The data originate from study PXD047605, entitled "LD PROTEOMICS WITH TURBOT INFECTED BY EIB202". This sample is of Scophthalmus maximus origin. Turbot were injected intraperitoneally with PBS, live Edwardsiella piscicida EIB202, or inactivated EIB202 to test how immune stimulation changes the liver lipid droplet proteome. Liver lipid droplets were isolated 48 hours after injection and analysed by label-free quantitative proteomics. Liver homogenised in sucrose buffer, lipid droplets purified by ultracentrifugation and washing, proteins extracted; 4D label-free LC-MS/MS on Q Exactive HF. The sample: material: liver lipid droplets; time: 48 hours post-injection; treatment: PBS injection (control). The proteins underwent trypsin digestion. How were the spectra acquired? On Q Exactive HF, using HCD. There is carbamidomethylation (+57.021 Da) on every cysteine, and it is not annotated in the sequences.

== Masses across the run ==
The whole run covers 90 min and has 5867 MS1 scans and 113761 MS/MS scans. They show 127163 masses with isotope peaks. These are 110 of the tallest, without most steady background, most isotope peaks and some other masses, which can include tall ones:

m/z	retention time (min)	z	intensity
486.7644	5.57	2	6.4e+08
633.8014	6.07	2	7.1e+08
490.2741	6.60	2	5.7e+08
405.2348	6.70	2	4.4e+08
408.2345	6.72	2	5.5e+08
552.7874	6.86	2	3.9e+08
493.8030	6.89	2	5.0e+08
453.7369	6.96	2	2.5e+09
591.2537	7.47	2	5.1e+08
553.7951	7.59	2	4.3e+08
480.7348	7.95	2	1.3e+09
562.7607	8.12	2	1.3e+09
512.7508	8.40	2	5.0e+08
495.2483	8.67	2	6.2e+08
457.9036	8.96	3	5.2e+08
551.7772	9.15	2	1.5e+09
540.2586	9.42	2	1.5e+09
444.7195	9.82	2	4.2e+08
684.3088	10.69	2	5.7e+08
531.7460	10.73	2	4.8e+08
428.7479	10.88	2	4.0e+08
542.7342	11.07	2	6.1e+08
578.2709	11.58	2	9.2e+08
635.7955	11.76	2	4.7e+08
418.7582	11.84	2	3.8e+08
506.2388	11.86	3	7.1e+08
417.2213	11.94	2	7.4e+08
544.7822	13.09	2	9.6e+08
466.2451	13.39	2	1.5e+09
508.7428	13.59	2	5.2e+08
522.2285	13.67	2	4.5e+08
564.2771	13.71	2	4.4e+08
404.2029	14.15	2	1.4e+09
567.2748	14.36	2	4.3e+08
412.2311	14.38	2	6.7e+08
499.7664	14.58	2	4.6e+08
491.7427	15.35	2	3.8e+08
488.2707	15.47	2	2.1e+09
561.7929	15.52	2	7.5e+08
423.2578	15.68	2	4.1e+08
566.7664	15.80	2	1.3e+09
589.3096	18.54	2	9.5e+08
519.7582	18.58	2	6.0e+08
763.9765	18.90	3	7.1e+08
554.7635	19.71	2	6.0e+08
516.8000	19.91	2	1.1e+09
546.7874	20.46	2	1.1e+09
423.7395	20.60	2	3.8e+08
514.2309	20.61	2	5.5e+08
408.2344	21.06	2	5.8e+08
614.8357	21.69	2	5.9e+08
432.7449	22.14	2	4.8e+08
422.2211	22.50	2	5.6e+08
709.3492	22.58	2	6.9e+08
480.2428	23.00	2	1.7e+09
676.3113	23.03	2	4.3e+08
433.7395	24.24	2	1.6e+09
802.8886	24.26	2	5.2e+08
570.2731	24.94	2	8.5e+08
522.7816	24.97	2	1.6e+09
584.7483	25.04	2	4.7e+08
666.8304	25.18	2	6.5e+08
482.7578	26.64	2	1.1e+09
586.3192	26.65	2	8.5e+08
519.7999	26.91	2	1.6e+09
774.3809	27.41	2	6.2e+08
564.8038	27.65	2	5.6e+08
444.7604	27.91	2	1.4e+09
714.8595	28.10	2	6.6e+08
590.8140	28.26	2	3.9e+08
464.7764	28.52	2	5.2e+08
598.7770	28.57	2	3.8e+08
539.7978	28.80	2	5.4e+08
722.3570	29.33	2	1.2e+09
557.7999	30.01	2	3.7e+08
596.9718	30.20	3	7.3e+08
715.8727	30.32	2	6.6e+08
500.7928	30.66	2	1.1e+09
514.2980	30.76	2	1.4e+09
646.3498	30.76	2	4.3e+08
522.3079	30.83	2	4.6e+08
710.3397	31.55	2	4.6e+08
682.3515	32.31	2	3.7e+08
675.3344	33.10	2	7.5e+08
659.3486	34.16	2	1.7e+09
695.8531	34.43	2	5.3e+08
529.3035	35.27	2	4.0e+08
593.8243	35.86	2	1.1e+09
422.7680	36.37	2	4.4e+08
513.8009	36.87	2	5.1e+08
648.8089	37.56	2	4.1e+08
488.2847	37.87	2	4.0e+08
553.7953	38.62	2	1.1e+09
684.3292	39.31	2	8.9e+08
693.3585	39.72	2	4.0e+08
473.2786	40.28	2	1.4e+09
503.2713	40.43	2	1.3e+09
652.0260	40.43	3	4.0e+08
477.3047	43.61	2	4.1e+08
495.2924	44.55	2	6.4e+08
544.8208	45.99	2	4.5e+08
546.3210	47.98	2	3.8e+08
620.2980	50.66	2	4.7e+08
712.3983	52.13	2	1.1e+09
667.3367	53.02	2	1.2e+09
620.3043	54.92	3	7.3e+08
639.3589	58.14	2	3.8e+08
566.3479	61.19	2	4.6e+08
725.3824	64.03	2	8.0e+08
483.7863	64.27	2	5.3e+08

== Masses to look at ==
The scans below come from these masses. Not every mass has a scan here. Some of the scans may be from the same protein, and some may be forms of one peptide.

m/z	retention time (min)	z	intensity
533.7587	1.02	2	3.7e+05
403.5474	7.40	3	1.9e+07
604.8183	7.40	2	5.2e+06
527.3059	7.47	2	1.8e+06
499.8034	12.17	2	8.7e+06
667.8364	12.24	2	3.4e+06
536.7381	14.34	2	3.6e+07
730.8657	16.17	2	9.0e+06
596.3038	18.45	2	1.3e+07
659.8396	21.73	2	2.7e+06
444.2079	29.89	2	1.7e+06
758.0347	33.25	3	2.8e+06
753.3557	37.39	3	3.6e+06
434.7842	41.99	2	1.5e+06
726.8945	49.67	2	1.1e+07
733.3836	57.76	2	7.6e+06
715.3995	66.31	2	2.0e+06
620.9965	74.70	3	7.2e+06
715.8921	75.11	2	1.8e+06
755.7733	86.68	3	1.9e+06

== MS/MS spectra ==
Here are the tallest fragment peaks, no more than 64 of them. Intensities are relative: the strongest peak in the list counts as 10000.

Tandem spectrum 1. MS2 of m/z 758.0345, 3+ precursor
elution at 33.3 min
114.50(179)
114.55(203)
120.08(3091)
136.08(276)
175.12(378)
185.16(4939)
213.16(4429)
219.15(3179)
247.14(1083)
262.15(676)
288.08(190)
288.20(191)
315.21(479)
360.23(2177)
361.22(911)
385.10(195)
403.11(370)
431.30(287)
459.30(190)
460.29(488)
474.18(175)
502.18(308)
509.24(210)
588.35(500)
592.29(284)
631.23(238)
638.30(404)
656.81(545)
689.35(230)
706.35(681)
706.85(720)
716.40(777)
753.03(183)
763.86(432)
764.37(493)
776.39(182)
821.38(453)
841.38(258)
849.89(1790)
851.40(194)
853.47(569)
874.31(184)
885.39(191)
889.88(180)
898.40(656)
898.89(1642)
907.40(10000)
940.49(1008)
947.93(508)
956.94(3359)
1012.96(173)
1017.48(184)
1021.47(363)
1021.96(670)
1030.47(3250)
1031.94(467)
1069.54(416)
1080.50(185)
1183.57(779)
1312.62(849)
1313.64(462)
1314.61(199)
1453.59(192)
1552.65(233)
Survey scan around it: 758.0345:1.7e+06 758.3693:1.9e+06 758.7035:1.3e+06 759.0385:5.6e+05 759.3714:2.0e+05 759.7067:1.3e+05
Top hit: LVFVN[Deamidated]GDDVENESHQQVVSR - almost certain
Protein: Calcium-transporting ATPase (F2P81_014838, A0A6A4SK69)
Ions assigned: 120.08 -> imm(F); 175.12 -> y1+; 185.16 -> a2+; 213.16 -> b2+; 219.15 -> internal VF-CO; 247.14 -> internal VF; 262.15 -> y2+; 288.08 -> internal N[Deamidated]GD; 360.23 -> b3+; 403.11 -> internal N[Deamidated]GDD; 431.30 -> a4+; 459.30 -> b4+; 460.29 -> y4+; 588.35 -> y5+; 592.29 -> y10++; 638.30 -> y17+++; 656.81 -> y11++; 706.35 -> y12++; 706.85 -> y12++ 13C; 716.40 -> y6+; 763.86 -> y13++; 764.37 -> y13++ 13C; 821.38 -> y14++; 841.38 -> y15-NH3++; 849.89 -> y15++; 898.89 -> y16-NH3++; 907.40 -> y16++; 940.49 -> y8+; 947.93 -> b17-NH3++; 956.94 -> y17++; 1021.47 -> y18-H2O++; 1021.96 -> y18-NH3++; 1030.47 -> y18++; 1069.54 -> y9+; 1312.62 -> y11+

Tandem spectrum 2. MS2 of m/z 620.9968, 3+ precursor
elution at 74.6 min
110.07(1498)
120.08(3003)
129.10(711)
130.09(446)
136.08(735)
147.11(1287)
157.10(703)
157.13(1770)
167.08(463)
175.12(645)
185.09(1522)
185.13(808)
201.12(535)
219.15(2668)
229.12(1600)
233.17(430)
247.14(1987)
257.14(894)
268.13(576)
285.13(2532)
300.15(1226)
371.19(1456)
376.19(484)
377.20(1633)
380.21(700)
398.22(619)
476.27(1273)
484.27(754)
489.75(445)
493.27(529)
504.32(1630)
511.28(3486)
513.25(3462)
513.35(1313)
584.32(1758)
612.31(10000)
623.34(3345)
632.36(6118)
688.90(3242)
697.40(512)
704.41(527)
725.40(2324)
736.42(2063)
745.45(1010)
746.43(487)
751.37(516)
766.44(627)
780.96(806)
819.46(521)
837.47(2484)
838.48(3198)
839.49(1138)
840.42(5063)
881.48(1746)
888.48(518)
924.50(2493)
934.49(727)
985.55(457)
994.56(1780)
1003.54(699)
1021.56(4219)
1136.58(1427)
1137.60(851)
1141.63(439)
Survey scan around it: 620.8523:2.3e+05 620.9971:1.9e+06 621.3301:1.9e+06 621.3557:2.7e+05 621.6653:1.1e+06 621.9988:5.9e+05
Top hit: HFLDVIDPSTLFVTEK - almost certain
Protein: Sidoreflexin (SMAX5B_008971, A0A2U9CJT5)
Ions assigned: 110.07 -> imm(H); 120.08 -> imm(F); 129.10 -> y1-H2O+; 130.09 -> y1-NH3+; 147.11 -> y1+; 157.10 -> internal PS-CO; 167.08 -> internal PS-H2O; 185.09 -> internal PS; 201.12 -> internal VT; 229.12 -> internal LD; 257.14 -> a2+; 285.13 -> b2+; 376.19 -> internal FLD; 377.20 -> y3+; 380.21 -> b3-H2O+; 398.22 -> b3+; 476.27 -> y4+; 511.28 -> y9++; 513.25 -> b4+; 612.31 -> b5+; 623.34 -> y5+; 697.40 -> a6+; 725.40 -> b6+; 736.42 -> y6+; 819.46 -> y7-H2O+; 837.47 -> y7+; 840.42 -> b7+; 924.50 -> y8+; 1003.54 -> y9-H2O+; 1021.56 -> y9+; 1136.58 -> y10+
Likely interfering peptide: VFLDYVPFIK, 2+, precursor 620.85. Ions: 247.14 -> b2+; 504.32 -> y4+; 881.48 -> y7+; 994.56 -> y8+; 1141.63 -> y9+

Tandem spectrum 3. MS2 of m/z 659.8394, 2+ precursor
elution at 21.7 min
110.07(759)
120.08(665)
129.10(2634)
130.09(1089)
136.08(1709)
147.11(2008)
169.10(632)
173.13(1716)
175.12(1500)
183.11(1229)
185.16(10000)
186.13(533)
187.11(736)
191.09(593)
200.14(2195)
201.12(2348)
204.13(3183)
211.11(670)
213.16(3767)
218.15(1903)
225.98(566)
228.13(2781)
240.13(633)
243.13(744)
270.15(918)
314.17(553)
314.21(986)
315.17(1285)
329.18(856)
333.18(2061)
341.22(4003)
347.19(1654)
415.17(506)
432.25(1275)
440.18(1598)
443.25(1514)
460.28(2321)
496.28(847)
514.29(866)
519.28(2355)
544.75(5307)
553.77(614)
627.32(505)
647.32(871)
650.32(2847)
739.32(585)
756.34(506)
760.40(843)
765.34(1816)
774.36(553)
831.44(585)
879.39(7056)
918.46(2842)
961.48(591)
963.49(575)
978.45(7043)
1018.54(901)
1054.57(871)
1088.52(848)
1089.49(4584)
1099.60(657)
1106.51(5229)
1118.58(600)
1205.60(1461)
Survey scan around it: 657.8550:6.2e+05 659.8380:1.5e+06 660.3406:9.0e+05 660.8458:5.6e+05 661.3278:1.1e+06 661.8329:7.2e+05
Top hit: IVQVNDMSVEGK - almost certain
Protein: Calcium-transporting ATPase (F2P81_014838, A0A6A4SK69)
Ions assigned: 129.10 -> y1-H2O+; 130.09 -> y1-NH3+; 147.11 -> y1+; 185.16 -> a2+; 186.13 -> y2-H2O+; 187.11 -> y2-NH3+; 200.14 -> internal VQ-CO; 204.13 -> y2+; 213.16 -> b2+; 228.13 -> internal VQ; 315.17 -> y3-H2O+; 333.18 -> y3+; 341.22 -> b3+; 432.25 -> y4+; 519.28 -> y5+; 544.75 -> y10-H2O++; 650.32 -> y6+; 765.34 -> y7+; 879.39 -> y8+; 978.45 -> y9+; 1089.49 -> y10-NH3+; 1106.51 -> y10+; 1205.60 -> y11+

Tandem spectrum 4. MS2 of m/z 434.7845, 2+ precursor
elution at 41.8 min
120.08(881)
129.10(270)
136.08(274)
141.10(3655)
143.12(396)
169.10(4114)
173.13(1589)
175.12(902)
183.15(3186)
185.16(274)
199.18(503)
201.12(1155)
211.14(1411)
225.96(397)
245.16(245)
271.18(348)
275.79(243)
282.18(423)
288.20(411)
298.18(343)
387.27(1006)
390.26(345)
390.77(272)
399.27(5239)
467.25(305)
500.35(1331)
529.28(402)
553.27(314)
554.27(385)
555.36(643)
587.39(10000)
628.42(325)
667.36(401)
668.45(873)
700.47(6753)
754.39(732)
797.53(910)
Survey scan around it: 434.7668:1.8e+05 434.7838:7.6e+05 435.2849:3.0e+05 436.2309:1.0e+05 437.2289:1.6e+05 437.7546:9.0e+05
Top hit: APISLVLR - almost certain
Protein: a variant or close relative of non-specific serine/threonine protein kinase (LOC118311742, A0A8D3BNA0)
Ions assigned: 141.10 -> a2+; 169.10 -> b2+; 173.13 -> internal IS-CO; 175.12 -> y1+; 183.15 -> internal PI-CO; 201.12 -> internal IS; 211.14 -> internal PI; 271.18 -> y2-NH3+; 282.18 -> b3+; 288.20 -> y2+; 298.18 -> internal PIS; 387.27 -> y3+; 390.26 -> y7-H2O++; 399.27 -> y7++; 500.35 -> y4+; 587.39 -> y5+; 700.47 -> y6+; 797.53 -> y7+

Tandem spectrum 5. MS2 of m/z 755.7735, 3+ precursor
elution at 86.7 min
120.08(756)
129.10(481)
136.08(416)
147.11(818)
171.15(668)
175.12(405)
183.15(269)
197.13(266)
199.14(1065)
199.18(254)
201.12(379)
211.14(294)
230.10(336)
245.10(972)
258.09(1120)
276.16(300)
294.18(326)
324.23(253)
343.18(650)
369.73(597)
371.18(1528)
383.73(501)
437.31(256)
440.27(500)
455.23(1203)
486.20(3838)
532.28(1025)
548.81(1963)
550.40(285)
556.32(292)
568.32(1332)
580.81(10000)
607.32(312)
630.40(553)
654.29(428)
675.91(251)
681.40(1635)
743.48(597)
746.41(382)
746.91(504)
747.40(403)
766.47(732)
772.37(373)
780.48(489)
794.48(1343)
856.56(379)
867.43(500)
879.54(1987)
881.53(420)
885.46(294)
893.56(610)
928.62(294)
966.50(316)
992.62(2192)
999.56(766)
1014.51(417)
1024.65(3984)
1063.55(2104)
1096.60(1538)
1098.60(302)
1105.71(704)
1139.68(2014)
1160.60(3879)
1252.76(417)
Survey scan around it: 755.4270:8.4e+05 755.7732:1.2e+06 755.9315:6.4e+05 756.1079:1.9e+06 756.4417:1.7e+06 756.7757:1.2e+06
Top hit: VVLPM[Oxidation]PILLLPPVIM[Oxidation]SMLEK - highly likely / VVLPM[Oxidation]PILLLPPVIMSM[Oxidation]LEK - less likely
The peaks do not settle the modification site.
Protein: Sidoreflexin (SMAX5B_008971, A0A2U9CJT5)
Ions assigned for the first candidate: 129.10 -> y1-H2O+; 147.11 -> y1+; 171.15 -> a2+; 183.15 -> internal LP-CO; 197.13 -> internal PV; 199.14 -> b2+; 211.14 -> internal LP; 245.10 -> internal PM[Oxidation]; 276.16 -> y2+; 294.18 -> internal PPV; 324.23 -> internal PIL; 437.31 -> internal PILL; 455.23 -> internal LPM[Oxidation]P; 532.28 -> y9++; 548.81 -> y10-CH4SO++; 550.40 -> internal PILLL; 556.32 -> b5+; 568.32 -> internal PM[Oxidation]PIL; 580.81 -> y10++; 607.32 -> y5+; 681.40 -> internal PM[Oxidation]PILL; 766.47 -> b7+; 867.43 -> y7+; 879.54 -> b8+; 928.62 -> b9-CH4SO+; 966.50 -> y8+; 992.62 -> b9+; 999.56 -> y9-CH4SO+; 1063.55 -> y9+; 1105.71 -> b10+; 1160.60 -> y10+

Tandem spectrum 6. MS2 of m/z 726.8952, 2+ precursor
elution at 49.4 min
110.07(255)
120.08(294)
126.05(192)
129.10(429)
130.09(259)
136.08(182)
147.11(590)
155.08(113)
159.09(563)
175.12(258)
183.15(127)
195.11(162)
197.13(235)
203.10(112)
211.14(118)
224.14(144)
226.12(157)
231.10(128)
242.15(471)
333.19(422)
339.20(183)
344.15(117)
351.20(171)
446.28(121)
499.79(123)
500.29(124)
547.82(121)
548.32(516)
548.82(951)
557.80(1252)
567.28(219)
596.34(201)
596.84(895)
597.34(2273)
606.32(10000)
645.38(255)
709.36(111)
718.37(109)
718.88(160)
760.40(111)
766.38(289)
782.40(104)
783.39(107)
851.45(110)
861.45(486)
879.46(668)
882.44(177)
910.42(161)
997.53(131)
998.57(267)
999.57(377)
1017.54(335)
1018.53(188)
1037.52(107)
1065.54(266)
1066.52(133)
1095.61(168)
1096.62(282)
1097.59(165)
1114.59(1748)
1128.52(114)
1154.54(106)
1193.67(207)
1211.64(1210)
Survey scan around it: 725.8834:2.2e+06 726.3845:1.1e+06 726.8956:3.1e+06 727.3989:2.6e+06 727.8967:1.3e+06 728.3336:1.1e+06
Top hit: GALPPGVTDAQLWK - almost certain
Protein: Sidoreflexin (SMAX5B_008971, A0A2U9CJT5)
Ions assigned: 129.10 -> y1-H2O+; 130.09 -> y1-NH3+; 147.11 -> y1+; 155.08 -> internal PG; 159.09 -> imm(W); 183.15 -> internal LP-CO; 195.11 -> internal PP; 211.14 -> internal LP; 224.14 -> b3-H2O+; 242.15 -> b3+; 333.19 -> y2+; 339.20 -> b4+; 351.20 -> internal PPGV; 446.28 -> y3+; 557.80 -> y10++; 567.28 -> internal PPGVTD; 606.32 -> y11++; 645.38 -> y5+; 760.40 -> y6+; 861.45 -> y7+; 879.46 -> b10+; 1017.54 -> y9+; 1114.59 -> y10+; 1211.64 -> y11+

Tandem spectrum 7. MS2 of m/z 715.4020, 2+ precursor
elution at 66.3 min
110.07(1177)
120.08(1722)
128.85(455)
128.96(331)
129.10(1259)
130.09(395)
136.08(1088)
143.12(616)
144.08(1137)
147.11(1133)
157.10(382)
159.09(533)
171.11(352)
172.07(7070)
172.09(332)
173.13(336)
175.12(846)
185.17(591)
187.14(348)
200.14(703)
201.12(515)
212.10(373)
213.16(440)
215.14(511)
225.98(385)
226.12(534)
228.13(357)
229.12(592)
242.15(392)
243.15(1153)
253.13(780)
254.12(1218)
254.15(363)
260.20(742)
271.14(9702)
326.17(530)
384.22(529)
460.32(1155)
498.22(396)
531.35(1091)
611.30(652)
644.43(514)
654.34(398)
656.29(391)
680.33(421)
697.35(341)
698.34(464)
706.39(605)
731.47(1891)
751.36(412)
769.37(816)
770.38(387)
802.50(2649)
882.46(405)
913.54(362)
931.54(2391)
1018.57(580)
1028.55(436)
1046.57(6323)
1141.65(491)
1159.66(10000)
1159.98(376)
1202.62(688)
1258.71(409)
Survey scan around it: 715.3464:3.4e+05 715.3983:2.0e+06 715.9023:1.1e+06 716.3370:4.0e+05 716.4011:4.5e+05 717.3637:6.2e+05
Top hit: NGVLDEASIASILK - almost certain
Protein: non-specific serine/threonine protein kinase (LOC118311742, A0A8D3BNA0)
Ions assigned: 129.10 -> y1-H2O+; 130.09 -> y1-NH3+; 144.08 -> a2+; 147.11 -> y1+; 157.10 -> internal GV; 172.07 -> b2+; 173.13 -> internal SI-CO; 185.17 -> internal VL-CO; 201.12 -> internal SI; 213.16 -> internal VL; 229.12 -> internal LD; 243.15 -> a3+; 253.13 -> b3-H2O+; 254.12 -> b3-NH3+; 260.20 -> y2+; 271.14 -> b3+; 384.22 -> b4+; 460.32 -> y4+; 531.35 -> y5+; 644.43 -> y6+; 731.47 -> y7+; 802.50 -> y8+; 913.54 -> y9-H2O+; 931.54 -> y9+; 1028.55 -> y10-H2O+; 1046.57 -> y10+; 1141.65 -> y11-H2O+; 1159.66 -> y11+; 1258.71 -> y12+

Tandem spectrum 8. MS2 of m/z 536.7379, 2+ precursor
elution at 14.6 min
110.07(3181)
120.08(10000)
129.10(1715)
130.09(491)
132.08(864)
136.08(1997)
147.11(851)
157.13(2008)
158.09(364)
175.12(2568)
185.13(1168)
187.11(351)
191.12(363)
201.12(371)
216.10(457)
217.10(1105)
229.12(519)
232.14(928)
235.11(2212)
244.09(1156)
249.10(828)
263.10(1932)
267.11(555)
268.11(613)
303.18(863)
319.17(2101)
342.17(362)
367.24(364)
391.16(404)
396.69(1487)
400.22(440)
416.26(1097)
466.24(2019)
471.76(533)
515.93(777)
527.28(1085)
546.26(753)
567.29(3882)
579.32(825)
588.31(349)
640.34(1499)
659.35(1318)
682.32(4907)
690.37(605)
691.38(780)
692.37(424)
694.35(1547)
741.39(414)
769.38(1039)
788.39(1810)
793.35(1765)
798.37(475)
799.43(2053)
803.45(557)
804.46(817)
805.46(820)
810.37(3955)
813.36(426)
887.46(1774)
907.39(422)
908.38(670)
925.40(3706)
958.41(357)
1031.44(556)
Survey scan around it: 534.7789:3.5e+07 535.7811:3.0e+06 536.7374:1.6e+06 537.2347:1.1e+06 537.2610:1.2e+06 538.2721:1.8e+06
Top hit: FDQDTFSGR - almost certain
Protein: Sidoreflexin (SMAX5B_008971, A0A2U9CJT5)
Ions assigned: 120.08 -> imm(F); 158.09 -> y1-NH3+; 175.12 -> y1+; 216.10 -> internal DQ-CO; 232.14 -> y2+; 235.11 -> a2+; 244.09 -> internal DQ; 263.10 -> b2+; 319.17 -> y3+; 391.16 -> b3+; 396.69 -> y7-H2O++; 466.24 -> y4+; 567.29 -> y5+; 682.32 -> y6+; 793.35 -> y7-NH3+; 810.37 -> y7+; 907.39 -> y8-H2O+; 908.38 -> y8-NH3+; 925.40 -> y8+
Likely interfering peptide: RPLSADEM[Oxidation]DYIQR, 3+, precursor 537.26. Ions: 303.18 -> y2+; 367.24 -> b3+; 416.26 -> y3+; 579.32 -> y4+; 640.34 -> b6+; 694.35 -> y5+; 769.38 -> b7+; 1031.44 -> b9+

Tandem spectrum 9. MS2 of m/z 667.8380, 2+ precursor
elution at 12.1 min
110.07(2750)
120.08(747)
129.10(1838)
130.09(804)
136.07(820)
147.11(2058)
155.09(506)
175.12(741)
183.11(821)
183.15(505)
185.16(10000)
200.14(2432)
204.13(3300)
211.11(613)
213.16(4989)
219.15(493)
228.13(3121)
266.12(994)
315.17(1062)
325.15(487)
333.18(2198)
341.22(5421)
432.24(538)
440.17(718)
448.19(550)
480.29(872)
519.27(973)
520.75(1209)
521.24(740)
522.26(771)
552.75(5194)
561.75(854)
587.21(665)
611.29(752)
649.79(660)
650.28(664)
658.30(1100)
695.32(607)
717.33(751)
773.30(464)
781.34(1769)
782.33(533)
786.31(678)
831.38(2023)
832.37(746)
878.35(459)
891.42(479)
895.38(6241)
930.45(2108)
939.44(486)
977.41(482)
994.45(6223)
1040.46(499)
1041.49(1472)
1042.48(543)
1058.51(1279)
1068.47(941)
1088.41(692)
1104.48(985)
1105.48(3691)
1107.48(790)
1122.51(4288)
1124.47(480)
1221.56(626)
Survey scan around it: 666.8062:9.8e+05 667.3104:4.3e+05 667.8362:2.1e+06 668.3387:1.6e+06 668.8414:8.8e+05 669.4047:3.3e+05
Against scan 3, the neutral mass is about 16.00 Da heavier. Recurring here: that scan's b2+, b3+, y1+, y2+, y3+, y4+ and y5+. Shifted by that mass: scan 3's y7+ to 781.34, y8+ to 895.38, y9+ to 994.45, y10+ to 1122.51.
Top hit: IVQVNDM[Oxidation]SVEGK - almost certain
Protein: Calcium-transporting ATPase (F2P81_014838, A0A6A4SK69)
Ions assigned: 129.10 -> y1-H2O+; 130.09 -> y1-NH3+; 147.11 -> y1+; 185.16 -> a2+; 200.14 -> internal VQ-CO; 204.13 -> y2+; 213.16 -> b2+; 228.13 -> internal VQ; 315.17 -> y3-H2O+; 325.15 -> y6-NH3++; 333.18 -> y3+; 341.22 -> b3+; 432.24 -> y4+; 448.19 -> y8++; 519.27 -> y5+; 552.75 -> y10-H2O++; 561.75 -> y10++; 611.29 -> y11++; 781.34 -> y7+; 831.38 -> y8-CH4SO+; 878.35 -> y8-NH3+; 895.38 -> y8+; 930.45 -> y9-CH4SO+; 977.41 -> y9-NH3+; 994.45 -> y9+; 1058.51 -> y10-CH4SO+; 1104.48 -> y10-H2O+; 1105.48 -> y10-NH3+; 1122.51 -> y10+; 1221.56 -> y11+

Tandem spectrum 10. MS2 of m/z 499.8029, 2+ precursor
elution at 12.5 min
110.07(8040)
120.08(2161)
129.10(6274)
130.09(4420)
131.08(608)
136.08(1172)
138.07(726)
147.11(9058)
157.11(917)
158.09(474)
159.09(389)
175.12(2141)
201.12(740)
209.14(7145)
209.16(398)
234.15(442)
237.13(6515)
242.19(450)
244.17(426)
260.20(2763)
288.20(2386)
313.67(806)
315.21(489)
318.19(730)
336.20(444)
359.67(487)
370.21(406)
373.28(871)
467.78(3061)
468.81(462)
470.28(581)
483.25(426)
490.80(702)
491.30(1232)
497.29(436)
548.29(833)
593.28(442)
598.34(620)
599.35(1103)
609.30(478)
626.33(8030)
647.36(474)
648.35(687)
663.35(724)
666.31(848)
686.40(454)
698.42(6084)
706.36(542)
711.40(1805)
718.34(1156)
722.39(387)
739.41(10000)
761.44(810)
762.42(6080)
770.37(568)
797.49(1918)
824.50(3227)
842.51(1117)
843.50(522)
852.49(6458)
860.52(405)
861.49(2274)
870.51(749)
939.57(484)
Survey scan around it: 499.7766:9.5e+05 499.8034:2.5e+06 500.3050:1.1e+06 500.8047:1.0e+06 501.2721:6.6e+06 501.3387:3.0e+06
Top hit: RPTAAELLK - more likely than not
Protein: non-specific serine/threonine protein kinase (LOC118311742, A0A8D3BNA0), if the peptide is right
Ions assigned: 129.10 -> y1-H2O+; 130.09 -> y1-NH3+; 147.11 -> y1+; 237.13 -> b2-NH3+; 242.19 -> y2-H2O+; 260.20 -> y2+; 313.67 -> b6++; 370.21 -> b7++; 373.28 -> y3+; 490.80 -> p-H2O++; 497.29 -> b5+; 609.30 -> b6-NH3+; 626.33 -> b6+; 722.39 -> b7-NH3+; 739.41 -> b7+; 824.50 -> a8+; 842.51 -> y8+; 852.49 -> b8+

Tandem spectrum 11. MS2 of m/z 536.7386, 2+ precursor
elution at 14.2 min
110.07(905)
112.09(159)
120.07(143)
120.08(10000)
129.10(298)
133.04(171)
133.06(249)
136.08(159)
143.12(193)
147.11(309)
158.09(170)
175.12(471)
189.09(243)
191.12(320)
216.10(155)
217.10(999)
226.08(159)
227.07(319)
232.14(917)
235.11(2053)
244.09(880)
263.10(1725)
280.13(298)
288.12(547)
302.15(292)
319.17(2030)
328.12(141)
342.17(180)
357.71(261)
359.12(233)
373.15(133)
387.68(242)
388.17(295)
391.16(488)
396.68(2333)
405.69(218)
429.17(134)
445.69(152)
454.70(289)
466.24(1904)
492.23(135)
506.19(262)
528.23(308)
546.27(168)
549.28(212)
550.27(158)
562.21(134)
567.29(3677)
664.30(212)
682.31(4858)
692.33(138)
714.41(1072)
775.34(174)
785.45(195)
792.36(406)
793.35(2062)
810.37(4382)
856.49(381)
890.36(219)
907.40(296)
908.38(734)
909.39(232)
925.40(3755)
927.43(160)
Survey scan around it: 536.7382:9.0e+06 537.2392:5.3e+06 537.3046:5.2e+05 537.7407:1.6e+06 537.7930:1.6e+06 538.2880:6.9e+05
The same precursor as scan 8 and at about the same time. Recurring here: that scan's y1+, y2+, y3+, y4+, y5+, y6+, y7+ and y8+.
Top hit: FDQDTFSGR - almost certain
Protein: Sidoreflexin (SMAX5B_008971, A0A2U9CJT5)
Ions assigned: 112.09 -> imm(R-NH3); 120.08 -> imm(F); 158.09 -> y1-NH3+; 175.12 -> y1+; 216.10 -> internal DQ-CO; 232.14 -> y2+; 235.11 -> a2+; 244.09 -> internal DQ; 263.10 -> b2+; 302.15 -> y3-NH3+; 319.17 -> y3+; 359.12 -> internal DQD; 373.15 -> b3-H2O+; 391.16 -> b3+; 396.68 -> y7-H2O++; 405.69 -> y7++; 454.70 -> y8-NH3++; 466.24 -> y4+; 506.19 -> b4+; 528.23 -> p-NH3++; 549.28 -> y5-H2O+; 550.27 -> y5-NH3+; 567.29 -> y5+; 664.30 -> y6-H2O+; 682.31 -> y6+; 792.36 -> y7-H2O+; 793.35 -> y7-NH3+; 810.37 -> y7+; 908.38 -> y8-NH3+; 925.40 -> y8+

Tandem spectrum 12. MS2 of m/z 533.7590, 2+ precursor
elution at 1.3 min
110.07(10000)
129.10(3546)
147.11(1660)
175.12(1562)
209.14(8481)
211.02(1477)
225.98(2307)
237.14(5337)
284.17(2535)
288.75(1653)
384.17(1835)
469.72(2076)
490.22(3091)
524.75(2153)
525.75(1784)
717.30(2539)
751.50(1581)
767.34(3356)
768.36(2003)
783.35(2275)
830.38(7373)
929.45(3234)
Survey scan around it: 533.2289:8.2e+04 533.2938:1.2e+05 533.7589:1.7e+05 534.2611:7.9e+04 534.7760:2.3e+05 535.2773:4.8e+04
Top hit: HVISCGEHK - highly likely
Protein: non-specific serine/threonine protein kinase (LOC118311742, A0A8D3BNA0)
Ions assigned: 110.07 -> imm(H); 129.10 -> y1-H2O+; 147.11 -> y1+; 209.14 -> a2+; 237.14 -> b2+; 284.17 -> y2+; 524.75 -> p-H2O++; 717.30 -> y6+; 783.35 -> b7+; 830.38 -> y7+; 929.45 -> y8+

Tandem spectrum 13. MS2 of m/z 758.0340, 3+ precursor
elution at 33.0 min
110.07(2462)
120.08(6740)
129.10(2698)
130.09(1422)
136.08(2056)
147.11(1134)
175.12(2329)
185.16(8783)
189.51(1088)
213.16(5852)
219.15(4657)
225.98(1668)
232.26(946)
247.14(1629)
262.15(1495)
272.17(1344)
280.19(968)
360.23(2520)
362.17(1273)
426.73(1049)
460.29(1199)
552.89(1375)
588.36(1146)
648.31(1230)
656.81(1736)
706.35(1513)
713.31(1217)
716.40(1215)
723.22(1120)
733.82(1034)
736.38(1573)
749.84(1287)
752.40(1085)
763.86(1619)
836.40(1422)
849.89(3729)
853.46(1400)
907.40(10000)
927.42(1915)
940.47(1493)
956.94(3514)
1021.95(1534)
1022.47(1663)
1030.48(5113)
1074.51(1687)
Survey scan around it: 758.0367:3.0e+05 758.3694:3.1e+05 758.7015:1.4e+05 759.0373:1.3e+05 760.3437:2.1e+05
The same precursor as scan 1 and at about the same time. Shared peaks include that scan's y6+, y11++, y12++, y13++, y15++, y16++, y17++ and y18++.
Top hit: LVFVN[Deamidated]GDDVENESHQQVVSR - almost certain
Protein: Calcium-transporting ATPase (F2P81_014838, A0A6A4SK69)
Ions assigned: 110.07 -> imm(H); 120.08 -> imm(F); 175.12 -> y1+; 185.16 -> a2+; 213.16 -> b2+; 219.15 -> internal VF-CO; 247.14 -> internal VF; 262.15 -> y2+; 360.23 -> b3+; 362.17 -> internal FVN[Deamidated]; 460.29 -> y4+; 588.36 -> y5+; 648.31 -> y11-NH3++; 656.81 -> y11++; 706.35 -> y12++; 716.40 -> y6+; 763.86 -> y13++; 849.89 -> y15++; 853.46 -> y7+; 907.40 -> y16++; 956.94 -> y17++; 1021.95 -> y18-NH3++; 1030.48 -> y18++

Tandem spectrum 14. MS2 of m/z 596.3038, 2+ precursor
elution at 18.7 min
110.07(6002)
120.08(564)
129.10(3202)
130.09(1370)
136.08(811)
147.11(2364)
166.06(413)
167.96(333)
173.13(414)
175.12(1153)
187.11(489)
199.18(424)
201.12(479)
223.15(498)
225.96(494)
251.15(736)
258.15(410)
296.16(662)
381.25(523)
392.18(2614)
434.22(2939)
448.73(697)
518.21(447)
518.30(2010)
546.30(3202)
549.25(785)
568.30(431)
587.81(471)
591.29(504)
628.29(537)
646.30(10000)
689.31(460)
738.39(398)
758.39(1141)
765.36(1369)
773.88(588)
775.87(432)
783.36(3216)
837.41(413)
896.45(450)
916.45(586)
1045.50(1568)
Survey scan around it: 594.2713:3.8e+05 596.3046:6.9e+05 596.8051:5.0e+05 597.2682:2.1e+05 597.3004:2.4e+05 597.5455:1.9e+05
Top hit: [Gln->pyro-Glu]-QAIIHPDTGEK - almost certain
Protein: Sidoreflexin (SMAX5B_008971, A0A2U9CJT5)
Ions assigned: 110.07 -> imm(H); 129.10 -> y1-H2O+; 130.09 -> y1-NH3+; 147.11 -> y1+; 223.15 -> internal IH-CO; 251.15 -> internal IH; 258.15 -> y2-H2O+; 296.16 -> b3+; 392.18 -> y7++; 434.22 -> y4+; 448.73 -> y8++; 546.30 -> b5+; 549.25 -> y5+; 628.29 -> y6-H2O+; 646.30 -> y6+; 758.39 -> b7+; 765.36 -> y7-H2O+; 783.36 -> y7+; 896.45 -> y8+; 916.45 -> b9+; 1045.50 -> b10+

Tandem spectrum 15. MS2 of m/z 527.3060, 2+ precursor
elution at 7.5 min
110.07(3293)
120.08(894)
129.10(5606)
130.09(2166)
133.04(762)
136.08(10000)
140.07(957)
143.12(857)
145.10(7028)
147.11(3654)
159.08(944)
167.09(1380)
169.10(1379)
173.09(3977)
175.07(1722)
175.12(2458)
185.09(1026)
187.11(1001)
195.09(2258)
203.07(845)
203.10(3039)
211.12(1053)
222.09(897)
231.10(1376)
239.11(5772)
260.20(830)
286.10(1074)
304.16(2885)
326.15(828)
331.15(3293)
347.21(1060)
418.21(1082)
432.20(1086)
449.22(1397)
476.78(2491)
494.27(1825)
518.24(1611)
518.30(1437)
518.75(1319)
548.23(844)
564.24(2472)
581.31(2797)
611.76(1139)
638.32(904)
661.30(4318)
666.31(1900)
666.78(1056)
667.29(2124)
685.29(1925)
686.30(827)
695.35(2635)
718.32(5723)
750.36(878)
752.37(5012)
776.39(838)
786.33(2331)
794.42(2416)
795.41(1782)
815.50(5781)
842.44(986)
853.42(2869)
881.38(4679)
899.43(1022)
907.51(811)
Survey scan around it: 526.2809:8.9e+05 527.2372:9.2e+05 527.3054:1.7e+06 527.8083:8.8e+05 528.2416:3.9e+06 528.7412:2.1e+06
Top hit: THSQVVAAIK - almost certain
Protein: Calcium-transporting ATPase (F2P81_014838, A0A6A4SK69)
Ions assigned: 110.07 -> imm(H); 129.10 -> y1-H2O+; 130.09 -> y1-NH3+; 147.11 -> y1+; 211.12 -> a2+; 239.11 -> b2+; 260.20 -> y2+; 326.15 -> b3+; 476.78 -> y9++; 518.30 -> p-H2O++; 794.42 -> b8+; 815.50 -> y8+; 907.51 -> b9+
Likely interfering peptide: DSTGNSFATR, 2+, precursor 528.24. Ions: 175.12 -> y1+; 203.07 -> b2+; 347.21 -> y3+; 494.27 -> y4+; 581.31 -> y5+; 695.35 -> y6+; 752.37 -> y7+; 853.42 -> y8+

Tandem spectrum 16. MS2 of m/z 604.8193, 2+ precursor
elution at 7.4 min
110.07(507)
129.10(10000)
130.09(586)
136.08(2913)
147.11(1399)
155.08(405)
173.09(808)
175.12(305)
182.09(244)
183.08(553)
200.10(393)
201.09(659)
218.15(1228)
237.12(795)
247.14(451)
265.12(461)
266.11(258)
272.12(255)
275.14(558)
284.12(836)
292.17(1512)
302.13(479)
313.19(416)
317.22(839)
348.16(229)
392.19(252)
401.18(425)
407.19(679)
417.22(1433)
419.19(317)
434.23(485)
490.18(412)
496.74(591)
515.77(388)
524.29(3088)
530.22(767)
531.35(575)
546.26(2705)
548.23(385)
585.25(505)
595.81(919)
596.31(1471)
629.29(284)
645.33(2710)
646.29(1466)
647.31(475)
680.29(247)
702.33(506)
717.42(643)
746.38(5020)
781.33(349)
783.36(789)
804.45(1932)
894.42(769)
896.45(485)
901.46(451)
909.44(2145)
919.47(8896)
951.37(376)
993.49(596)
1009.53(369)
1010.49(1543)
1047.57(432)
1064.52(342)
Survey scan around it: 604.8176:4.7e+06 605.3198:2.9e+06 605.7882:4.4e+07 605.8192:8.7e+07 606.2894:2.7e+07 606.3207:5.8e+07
Compared with scan 14, the neutral mass is about 17.03 Da heavier. The peaks in common include that scan's y1+, y4+, y7+, y7++ and y8+. Shifted by that mass: scan 14's b3+ to 313.19.
Top hit: QAIIHPDTGEK - highly likely
Protein: Sidoreflexin (SMAX5B_008971, A0A2U9CJT5)
Ions assigned: 110.07 -> imm(H); 129.10 -> y1-H2O+; 130.09 -> y1-NH3+; 147.11 -> y1+; 182.09 -> b2-H2O+; 183.08 -> b2-NH3+; 200.10 -> b2+; 313.19 -> b3+; 392.19 -> y7++; 434.23 -> y4+; 595.81 -> p-H2O++; 596.31 -> p-NH3++; 783.36 -> y7+; 896.45 -> y8+; 1009.53 -> y9+
Likely interfering peptide: YKDSADTIVAK, 2+, precursor 605.82. Ions: 218.15 -> y2+; 292.17 -> b2+; 317.22 -> y3+; 407.19 -> b3+; 531.35 -> y5+; 680.29 -> b6+; 717.42 -> y7+; 781.33 -> b7+; 804.45 -> y8+; 894.42 -> b8+; 919.47 -> y9+; 993.49 -> b9+; 1047.57 -> y10+

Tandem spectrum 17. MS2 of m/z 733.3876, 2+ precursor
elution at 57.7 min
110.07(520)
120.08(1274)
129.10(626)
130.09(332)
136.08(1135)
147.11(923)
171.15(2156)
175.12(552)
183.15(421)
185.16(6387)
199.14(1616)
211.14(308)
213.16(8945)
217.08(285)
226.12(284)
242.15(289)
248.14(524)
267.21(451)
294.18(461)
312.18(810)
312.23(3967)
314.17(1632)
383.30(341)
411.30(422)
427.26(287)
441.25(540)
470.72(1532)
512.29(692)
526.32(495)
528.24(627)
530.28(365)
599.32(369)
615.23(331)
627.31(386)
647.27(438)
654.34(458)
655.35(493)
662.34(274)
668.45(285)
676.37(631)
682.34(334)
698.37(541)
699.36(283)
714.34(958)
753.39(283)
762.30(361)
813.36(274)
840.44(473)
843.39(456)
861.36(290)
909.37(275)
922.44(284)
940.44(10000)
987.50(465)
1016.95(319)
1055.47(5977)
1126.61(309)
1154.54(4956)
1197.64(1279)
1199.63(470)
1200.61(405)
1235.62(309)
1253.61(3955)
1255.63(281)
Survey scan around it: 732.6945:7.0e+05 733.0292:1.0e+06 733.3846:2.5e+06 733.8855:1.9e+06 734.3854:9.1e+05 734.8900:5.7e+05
Top hit: LVVVDPESDAFFK - highly likely
Protein: Calcium-transporting ATPase (F2P81_014838, A0A6A4SK69)
Ions assigned: 120.08 -> imm(F); 129.10 -> y1-H2O+; 130.09 -> y1-NH3+; 147.11 -> y1+; 171.15 -> internal VV-CO; 185.16 -> a2+; 199.14 -> internal VV; 213.16 -> b2+; 217.08 -> internal ES; 294.18 -> y2+; 312.23 -> b3+; 314.17 -> internal VVD; 383.30 -> a4+; 411.30 -> b4+; 441.25 -> y3+; 470.72 -> y8++; 512.29 -> y4+; 526.32 -> b5+; 528.24 -> y9++; 627.31 -> y5+; 647.27 -> internal PESDAF; 714.34 -> y6+; 843.39 -> y7+; 922.44 -> y8-H2O+; 940.44 -> y8+; 1055.47 -> y9+; 1154.54 -> y10+; 1253.61 -> y11+

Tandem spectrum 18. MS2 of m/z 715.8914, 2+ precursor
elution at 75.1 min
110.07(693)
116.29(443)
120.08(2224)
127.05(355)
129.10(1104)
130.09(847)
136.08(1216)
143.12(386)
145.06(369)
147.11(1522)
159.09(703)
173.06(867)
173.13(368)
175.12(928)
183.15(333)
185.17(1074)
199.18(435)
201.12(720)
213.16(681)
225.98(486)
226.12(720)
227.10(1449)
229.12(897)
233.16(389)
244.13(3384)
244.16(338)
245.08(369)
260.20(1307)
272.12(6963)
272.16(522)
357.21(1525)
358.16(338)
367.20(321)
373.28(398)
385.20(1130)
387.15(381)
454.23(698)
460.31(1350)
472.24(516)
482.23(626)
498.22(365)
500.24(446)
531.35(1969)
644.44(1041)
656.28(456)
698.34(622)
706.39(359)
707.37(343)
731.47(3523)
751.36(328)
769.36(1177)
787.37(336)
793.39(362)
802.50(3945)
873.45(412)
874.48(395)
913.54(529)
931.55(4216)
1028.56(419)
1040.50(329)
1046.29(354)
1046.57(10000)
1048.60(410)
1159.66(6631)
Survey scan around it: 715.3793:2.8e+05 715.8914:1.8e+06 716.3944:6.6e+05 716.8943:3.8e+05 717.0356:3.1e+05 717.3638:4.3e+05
Against scan 7, this peptide measures about 0.98 Da heavier. Shared peaks include that scan's y4+, y5+, y6+, y7+, y8+, y9+, y10+ and y11+. Shifted by that mass: scan 7's b2+ to 173.06, b3+ to 272.12.
Top hit: N[Deamidated]GVLDEASIASILK - almost certain
Protein: non-specific serine/threonine protein kinase (LOC118311742, A0A8D3BNA0)
Ions assigned: 129.10 -> y1-H2O+; 130.09 -> y1-NH3+; 145.06 -> a2+; 147.11 -> y1+; 173.06 -> b2+; 173.13 -> internal SI-CO; 185.17 -> internal VL-CO; 201.12 -> internal SI; 213.16 -> internal VL; 229.12 -> internal LD; 244.13 -> a3+; 245.08 -> internal DE; 260.20 -> y2+; 272.12 -> b3+; 272.16 -> internal ASI; 358.16 -> internal LDE; 367.20 -> b4-H2O+; 373.28 -> y3+; 460.31 -> y4+; 472.24 -> a5+; 482.23 -> b5-H2O+; 500.24 -> b5+; 531.35 -> y5+; 644.44 -> y6+; 731.47 -> y7+; 802.50 -> y8+; 913.54 -> y9-H2O+; 931.55 -> y9+; 1028.56 -> y10-H2O+; 1040.50 -> b11-H2O+; 1046.57 -> y10+; 1159.66 -> y11+

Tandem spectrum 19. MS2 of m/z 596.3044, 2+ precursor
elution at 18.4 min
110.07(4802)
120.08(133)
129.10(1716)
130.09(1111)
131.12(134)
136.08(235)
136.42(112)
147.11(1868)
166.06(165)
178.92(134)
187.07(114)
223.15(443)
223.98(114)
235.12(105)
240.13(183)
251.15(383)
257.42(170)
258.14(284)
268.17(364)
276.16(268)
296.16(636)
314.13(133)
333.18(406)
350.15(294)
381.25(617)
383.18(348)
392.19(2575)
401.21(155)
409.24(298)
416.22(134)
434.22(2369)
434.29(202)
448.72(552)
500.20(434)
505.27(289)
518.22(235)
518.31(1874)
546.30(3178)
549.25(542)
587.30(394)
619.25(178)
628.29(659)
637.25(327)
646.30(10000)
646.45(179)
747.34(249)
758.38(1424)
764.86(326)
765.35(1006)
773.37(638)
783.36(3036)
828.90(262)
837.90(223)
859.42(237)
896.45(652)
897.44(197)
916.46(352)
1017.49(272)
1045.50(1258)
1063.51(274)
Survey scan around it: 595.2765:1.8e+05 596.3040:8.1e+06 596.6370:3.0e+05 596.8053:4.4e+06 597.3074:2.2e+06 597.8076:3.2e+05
The same precursor as scan 14 and at about the same time. Recurring here: scan 14's y1+, y4+, y5+, y6+, y7+, y7++, y8+ and y8++.
Top hit: [Gln->pyro-Glu]-QAIIHPDTGEK - almost certain
Protein: Sidoreflexin (SMAX5B_008971, A0A2U9CJT5)
Ions assigned: 110.07 -> imm(H); 129.10 -> y1-H2O+; 130.09 -> y1-NH3+; 147.11 -> y1+; 187.07 -> internal GE; 223.15 -> internal IH-CO; 235.12 -> internal HP; 251.15 -> internal IH; 258.14 -> y2-H2O+; 268.17 -> a3+; 276.16 -> y2+; 296.16 -> b3+; 314.13 -> internal PDT; 333.18 -> y3+; 350.15 -> internal HPD; 381.25 -> a4+; 383.18 -> y7-H2O++; 392.19 -> y7++; 409.24 -> b4+; 416.22 -> y4-H2O+; 434.22 -> y4+; 448.72 -> y8++; 500.20 -> internal PDTGE; 505.27 -> y9++; 518.31 -> a5+; 546.30 -> b5+; 549.25 -> y5+; 587.30 -> p-H2O++; 628.29 -> y6-H2O+; 646.30 -> y6+; 758.38 -> b7+; 765.35 -> y7-H2O+; 783.36 -> y7+; 896.45 -> y8+

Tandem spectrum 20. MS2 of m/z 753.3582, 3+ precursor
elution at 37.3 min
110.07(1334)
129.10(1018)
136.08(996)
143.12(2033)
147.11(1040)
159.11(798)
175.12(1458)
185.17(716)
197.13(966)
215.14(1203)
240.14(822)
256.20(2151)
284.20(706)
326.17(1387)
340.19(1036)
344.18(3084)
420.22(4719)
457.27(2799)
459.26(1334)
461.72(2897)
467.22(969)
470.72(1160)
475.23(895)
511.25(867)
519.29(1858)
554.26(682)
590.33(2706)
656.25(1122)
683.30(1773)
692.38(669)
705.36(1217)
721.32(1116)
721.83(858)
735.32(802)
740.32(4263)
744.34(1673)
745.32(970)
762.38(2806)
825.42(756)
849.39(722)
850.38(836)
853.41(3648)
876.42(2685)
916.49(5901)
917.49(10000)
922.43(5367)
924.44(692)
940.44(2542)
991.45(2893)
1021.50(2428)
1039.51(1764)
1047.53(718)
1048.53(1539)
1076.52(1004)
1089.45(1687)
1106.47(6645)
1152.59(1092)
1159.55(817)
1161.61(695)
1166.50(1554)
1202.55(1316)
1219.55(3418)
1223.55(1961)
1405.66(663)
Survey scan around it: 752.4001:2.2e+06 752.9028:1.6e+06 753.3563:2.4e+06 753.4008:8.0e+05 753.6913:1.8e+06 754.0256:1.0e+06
Top hit: HSELSEGISVLDDNGDAVGTSR - almost certain
Protein: Sidoreflexin (SMAX5B_008971, A0A2U9CJT5)
Ions assigned: 110.07 -> imm(H); 175.12 -> y1+; 420.22 -> y4+; 461.72 -> b9-H2O++; 467.22 -> b4+; 470.72 -> b9++; 511.25 -> b10-H2O++; 519.29 -> y5+; 554.26 -> b5+; 590.33 -> y6+; 683.30 -> b6+; 705.36 -> y7+; 740.32 -> b7+; 762.38 -> y8+; 853.41 -> b8+; 876.42 -> y9+; 922.43 -> b9-H2O+; 940.44 -> b9+; 991.45 -> y10+; 1021.50 -> b10-H2O+; 1039.51 -> b10+; 1089.45 -> y11-NH3+; 1106.47 -> y11+; 1152.59 -> b11+; 1219.55 -> y12+; 1405.66 -> y14+

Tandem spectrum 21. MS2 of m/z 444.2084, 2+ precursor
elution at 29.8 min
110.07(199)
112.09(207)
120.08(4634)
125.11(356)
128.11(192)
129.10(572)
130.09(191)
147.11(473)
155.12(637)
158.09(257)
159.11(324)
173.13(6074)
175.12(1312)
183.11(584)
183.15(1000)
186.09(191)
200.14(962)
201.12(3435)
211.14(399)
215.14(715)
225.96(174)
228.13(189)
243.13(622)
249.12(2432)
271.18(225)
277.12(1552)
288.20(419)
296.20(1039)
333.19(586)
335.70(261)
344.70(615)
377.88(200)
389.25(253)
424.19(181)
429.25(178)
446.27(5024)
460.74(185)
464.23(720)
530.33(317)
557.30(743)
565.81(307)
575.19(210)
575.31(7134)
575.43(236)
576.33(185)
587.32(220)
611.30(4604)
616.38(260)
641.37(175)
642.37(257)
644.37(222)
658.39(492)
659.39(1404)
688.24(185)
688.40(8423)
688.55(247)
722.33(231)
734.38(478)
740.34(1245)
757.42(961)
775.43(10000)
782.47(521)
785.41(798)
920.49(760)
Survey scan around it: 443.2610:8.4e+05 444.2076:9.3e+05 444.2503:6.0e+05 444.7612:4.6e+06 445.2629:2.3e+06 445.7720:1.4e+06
Top hit: FEFMTGR - almost certain
Protein: non-specific serine/threonine protein kinase (LOC118311742, A0A8D3BNA0)
Ions assigned: 112.09 -> imm(R-NH3); 120.08 -> imm(F); 158.09 -> y1-NH3+; 175.12 -> y1+; 249.12 -> a2+; 277.12 -> b2+; 333.19 -> y3+; 424.19 -> b3+; 464.23 -> y4+; 611.30 -> y5+; 722.33 -> y6-H2O+; 740.34 -> y6+

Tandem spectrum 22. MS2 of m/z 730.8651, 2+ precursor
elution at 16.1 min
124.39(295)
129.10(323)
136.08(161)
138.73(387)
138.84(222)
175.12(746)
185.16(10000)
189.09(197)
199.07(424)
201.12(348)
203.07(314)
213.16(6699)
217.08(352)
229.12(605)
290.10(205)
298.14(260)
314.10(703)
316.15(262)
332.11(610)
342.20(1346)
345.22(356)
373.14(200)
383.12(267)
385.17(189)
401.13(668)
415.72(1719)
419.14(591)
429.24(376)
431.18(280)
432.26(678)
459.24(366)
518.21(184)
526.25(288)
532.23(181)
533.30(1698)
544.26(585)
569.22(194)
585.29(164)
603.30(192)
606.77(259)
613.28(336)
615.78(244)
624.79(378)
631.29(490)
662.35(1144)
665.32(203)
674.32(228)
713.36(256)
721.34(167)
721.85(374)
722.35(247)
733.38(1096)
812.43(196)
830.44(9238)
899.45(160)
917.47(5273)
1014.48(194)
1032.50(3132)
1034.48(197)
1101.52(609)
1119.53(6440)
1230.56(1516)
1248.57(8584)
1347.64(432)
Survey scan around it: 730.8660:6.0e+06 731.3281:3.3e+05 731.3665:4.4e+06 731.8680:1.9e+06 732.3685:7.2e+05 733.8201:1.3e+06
Top hit: LVESDSPAETSGLR - almost certain
Protein: Calcium-transporting ATPase (F2P81_014838, A0A6A4SK69)
Ions assigned: 175.12 -> y1+; 185.16 -> a2+; 189.09 -> internal TS; 199.07 -> internal ES-H2O; 201.12 -> internal VE-CO; 203.07 -> internal SD; 213.16 -> b2+; 217.08 -> internal ES; 229.12 -> internal VE; 290.10 -> internal SDS; 298.14 -> internal PAE; 314.10 -> internal ESD-H2O; 316.15 -> internal VES; 332.11 -> internal ESD; 342.20 -> b3+; 345.22 -> y3+; 385.17 -> internal SPAE; 415.72 -> y8++; 419.14 -> internal ESDS; 429.24 -> b4+; 431.18 -> internal VESD; 432.26 -> y4+; 459.24 -> y9++; 526.25 -> b5-H2O+; 533.30 -> y5+; 544.26 -> b5+; 603.30 -> a6+; 613.28 -> b6-H2O+; 615.78 -> y12-H2O++; 624.79 -> y12++; 631.29 -> b6+; 662.35 -> y6+; 665.32 -> y13-H2O++; 674.32 -> y13++; 721.85 -> p-H2O++; 722.35 -> p-NH3++; 733.38 -> y7+; 812.43 -> y8-H2O+; 830.44 -> y8+; 899.45 -> y9-H2O+; 917.47 -> y9+; 1014.48 -> y10-H2O+; 1032.50 -> y10+; 1101.52 -> y11-H2O+; 1119.53 -> y11+; 1230.56 -> y12-H2O+; 1248.57 -> y12+; 1347.64 -> y13+

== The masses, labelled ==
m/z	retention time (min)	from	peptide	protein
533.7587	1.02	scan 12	HVISCGEHK	non-specific serine/threonine protein kinase (A0A8D3BNA0)
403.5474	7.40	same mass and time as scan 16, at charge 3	QAIIHPDTGEK	Sidoreflexin (A0A2U9CJT5)
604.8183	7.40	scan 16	QAIIHPDTGEK	Sidoreflexin (A0A2U9CJT5)
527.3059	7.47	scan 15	THSQVVAAIK	Calcium-transporting ATPase (A0A6A4SK69)
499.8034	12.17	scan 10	RPTAAELLK (uncertain)	non-specific serine/threonine protein kinase (A0A8D3BNA0), if the peptide is right
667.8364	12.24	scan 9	IVQVNDM[Oxidation]SVEGK	Calcium-transporting ATPase (A0A6A4SK69)
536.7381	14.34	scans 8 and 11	FDQDTFSGR	Sidoreflexin (A0A2U9CJT5)
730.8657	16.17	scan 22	LVESDSPAETSGLR	Calcium-transporting ATPase (A0A6A4SK69)
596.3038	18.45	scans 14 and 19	[Gln->pyro-Glu]-QAIIHPDTGEK	Sidoreflexin (A0A2U9CJT5)
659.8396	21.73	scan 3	IVQVNDMSVEGK	Calcium-transporting ATPase (A0A6A4SK69)
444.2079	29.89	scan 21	FEFMTGR	non-specific serine/threonine protein kinase (A0A8D3BNA0)
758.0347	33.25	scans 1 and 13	LVFVN[Deamidated]GDDVENESHQQVVSR	Calcium-transporting ATPase (A0A6A4SK69)
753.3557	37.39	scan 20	HSELSEGISVLDDNGDAVGTSR	Sidoreflexin (A0A2U9CJT5)
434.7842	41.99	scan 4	APISLVLR	a variant or close relative of non-specific serine/threonine protein kinase (A0A8D3BNA0)
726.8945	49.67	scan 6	GALPPGVTDAQLWK	Sidoreflexin (A0A2U9CJT5)
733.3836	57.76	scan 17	LVVVDPESDAFFK	Calcium-transporting ATPase (A0A6A4SK69)
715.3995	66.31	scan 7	NGVLDEASIASILK	non-specific serine/threonine protein kinase (A0A8D3BNA0)
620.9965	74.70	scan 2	HFLDVIDPSTLFVTEK	Sidoreflexin (A0A2U9CJT5)
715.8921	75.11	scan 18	N[Deamidated]GVLDEASIASILK	non-specific serine/threonine protein kinase (A0A8D3BNA0)
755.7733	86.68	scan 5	VVLPM[Oxidation]PILLLPPVIM[Oxidation]SMLEK (site uncertain)	Sidoreflexin (A0A2U9CJT5)

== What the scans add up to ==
- Scans 1, 3, 9, 13, 15, 17 and 22: 5 peptides of Calcium-transporting ATPase (F2P81_014838, A0A6A4SK69). These scans cover residues 39-52, 57-76, 169-190 and 198-210 of its 1292 residues.
- Scans 2, 5, 6, 8, 11, 14, 16, 19 and 20: 6 peptides of Sidoreflexin (SMAX5B_008971, A0A2U9CJT5). These scans cover residues 14-22, 25-40, 55-68, 74-84, 203-224 and 239-258 of its 322 residues.
- Scans 4, 7, 12, 18 and 21: 4 peptides of non-specific serine/threonine protein kinase (LOC118311742, A0A8D3BNA0) or of its close relatives. Scan 10 may belong here too.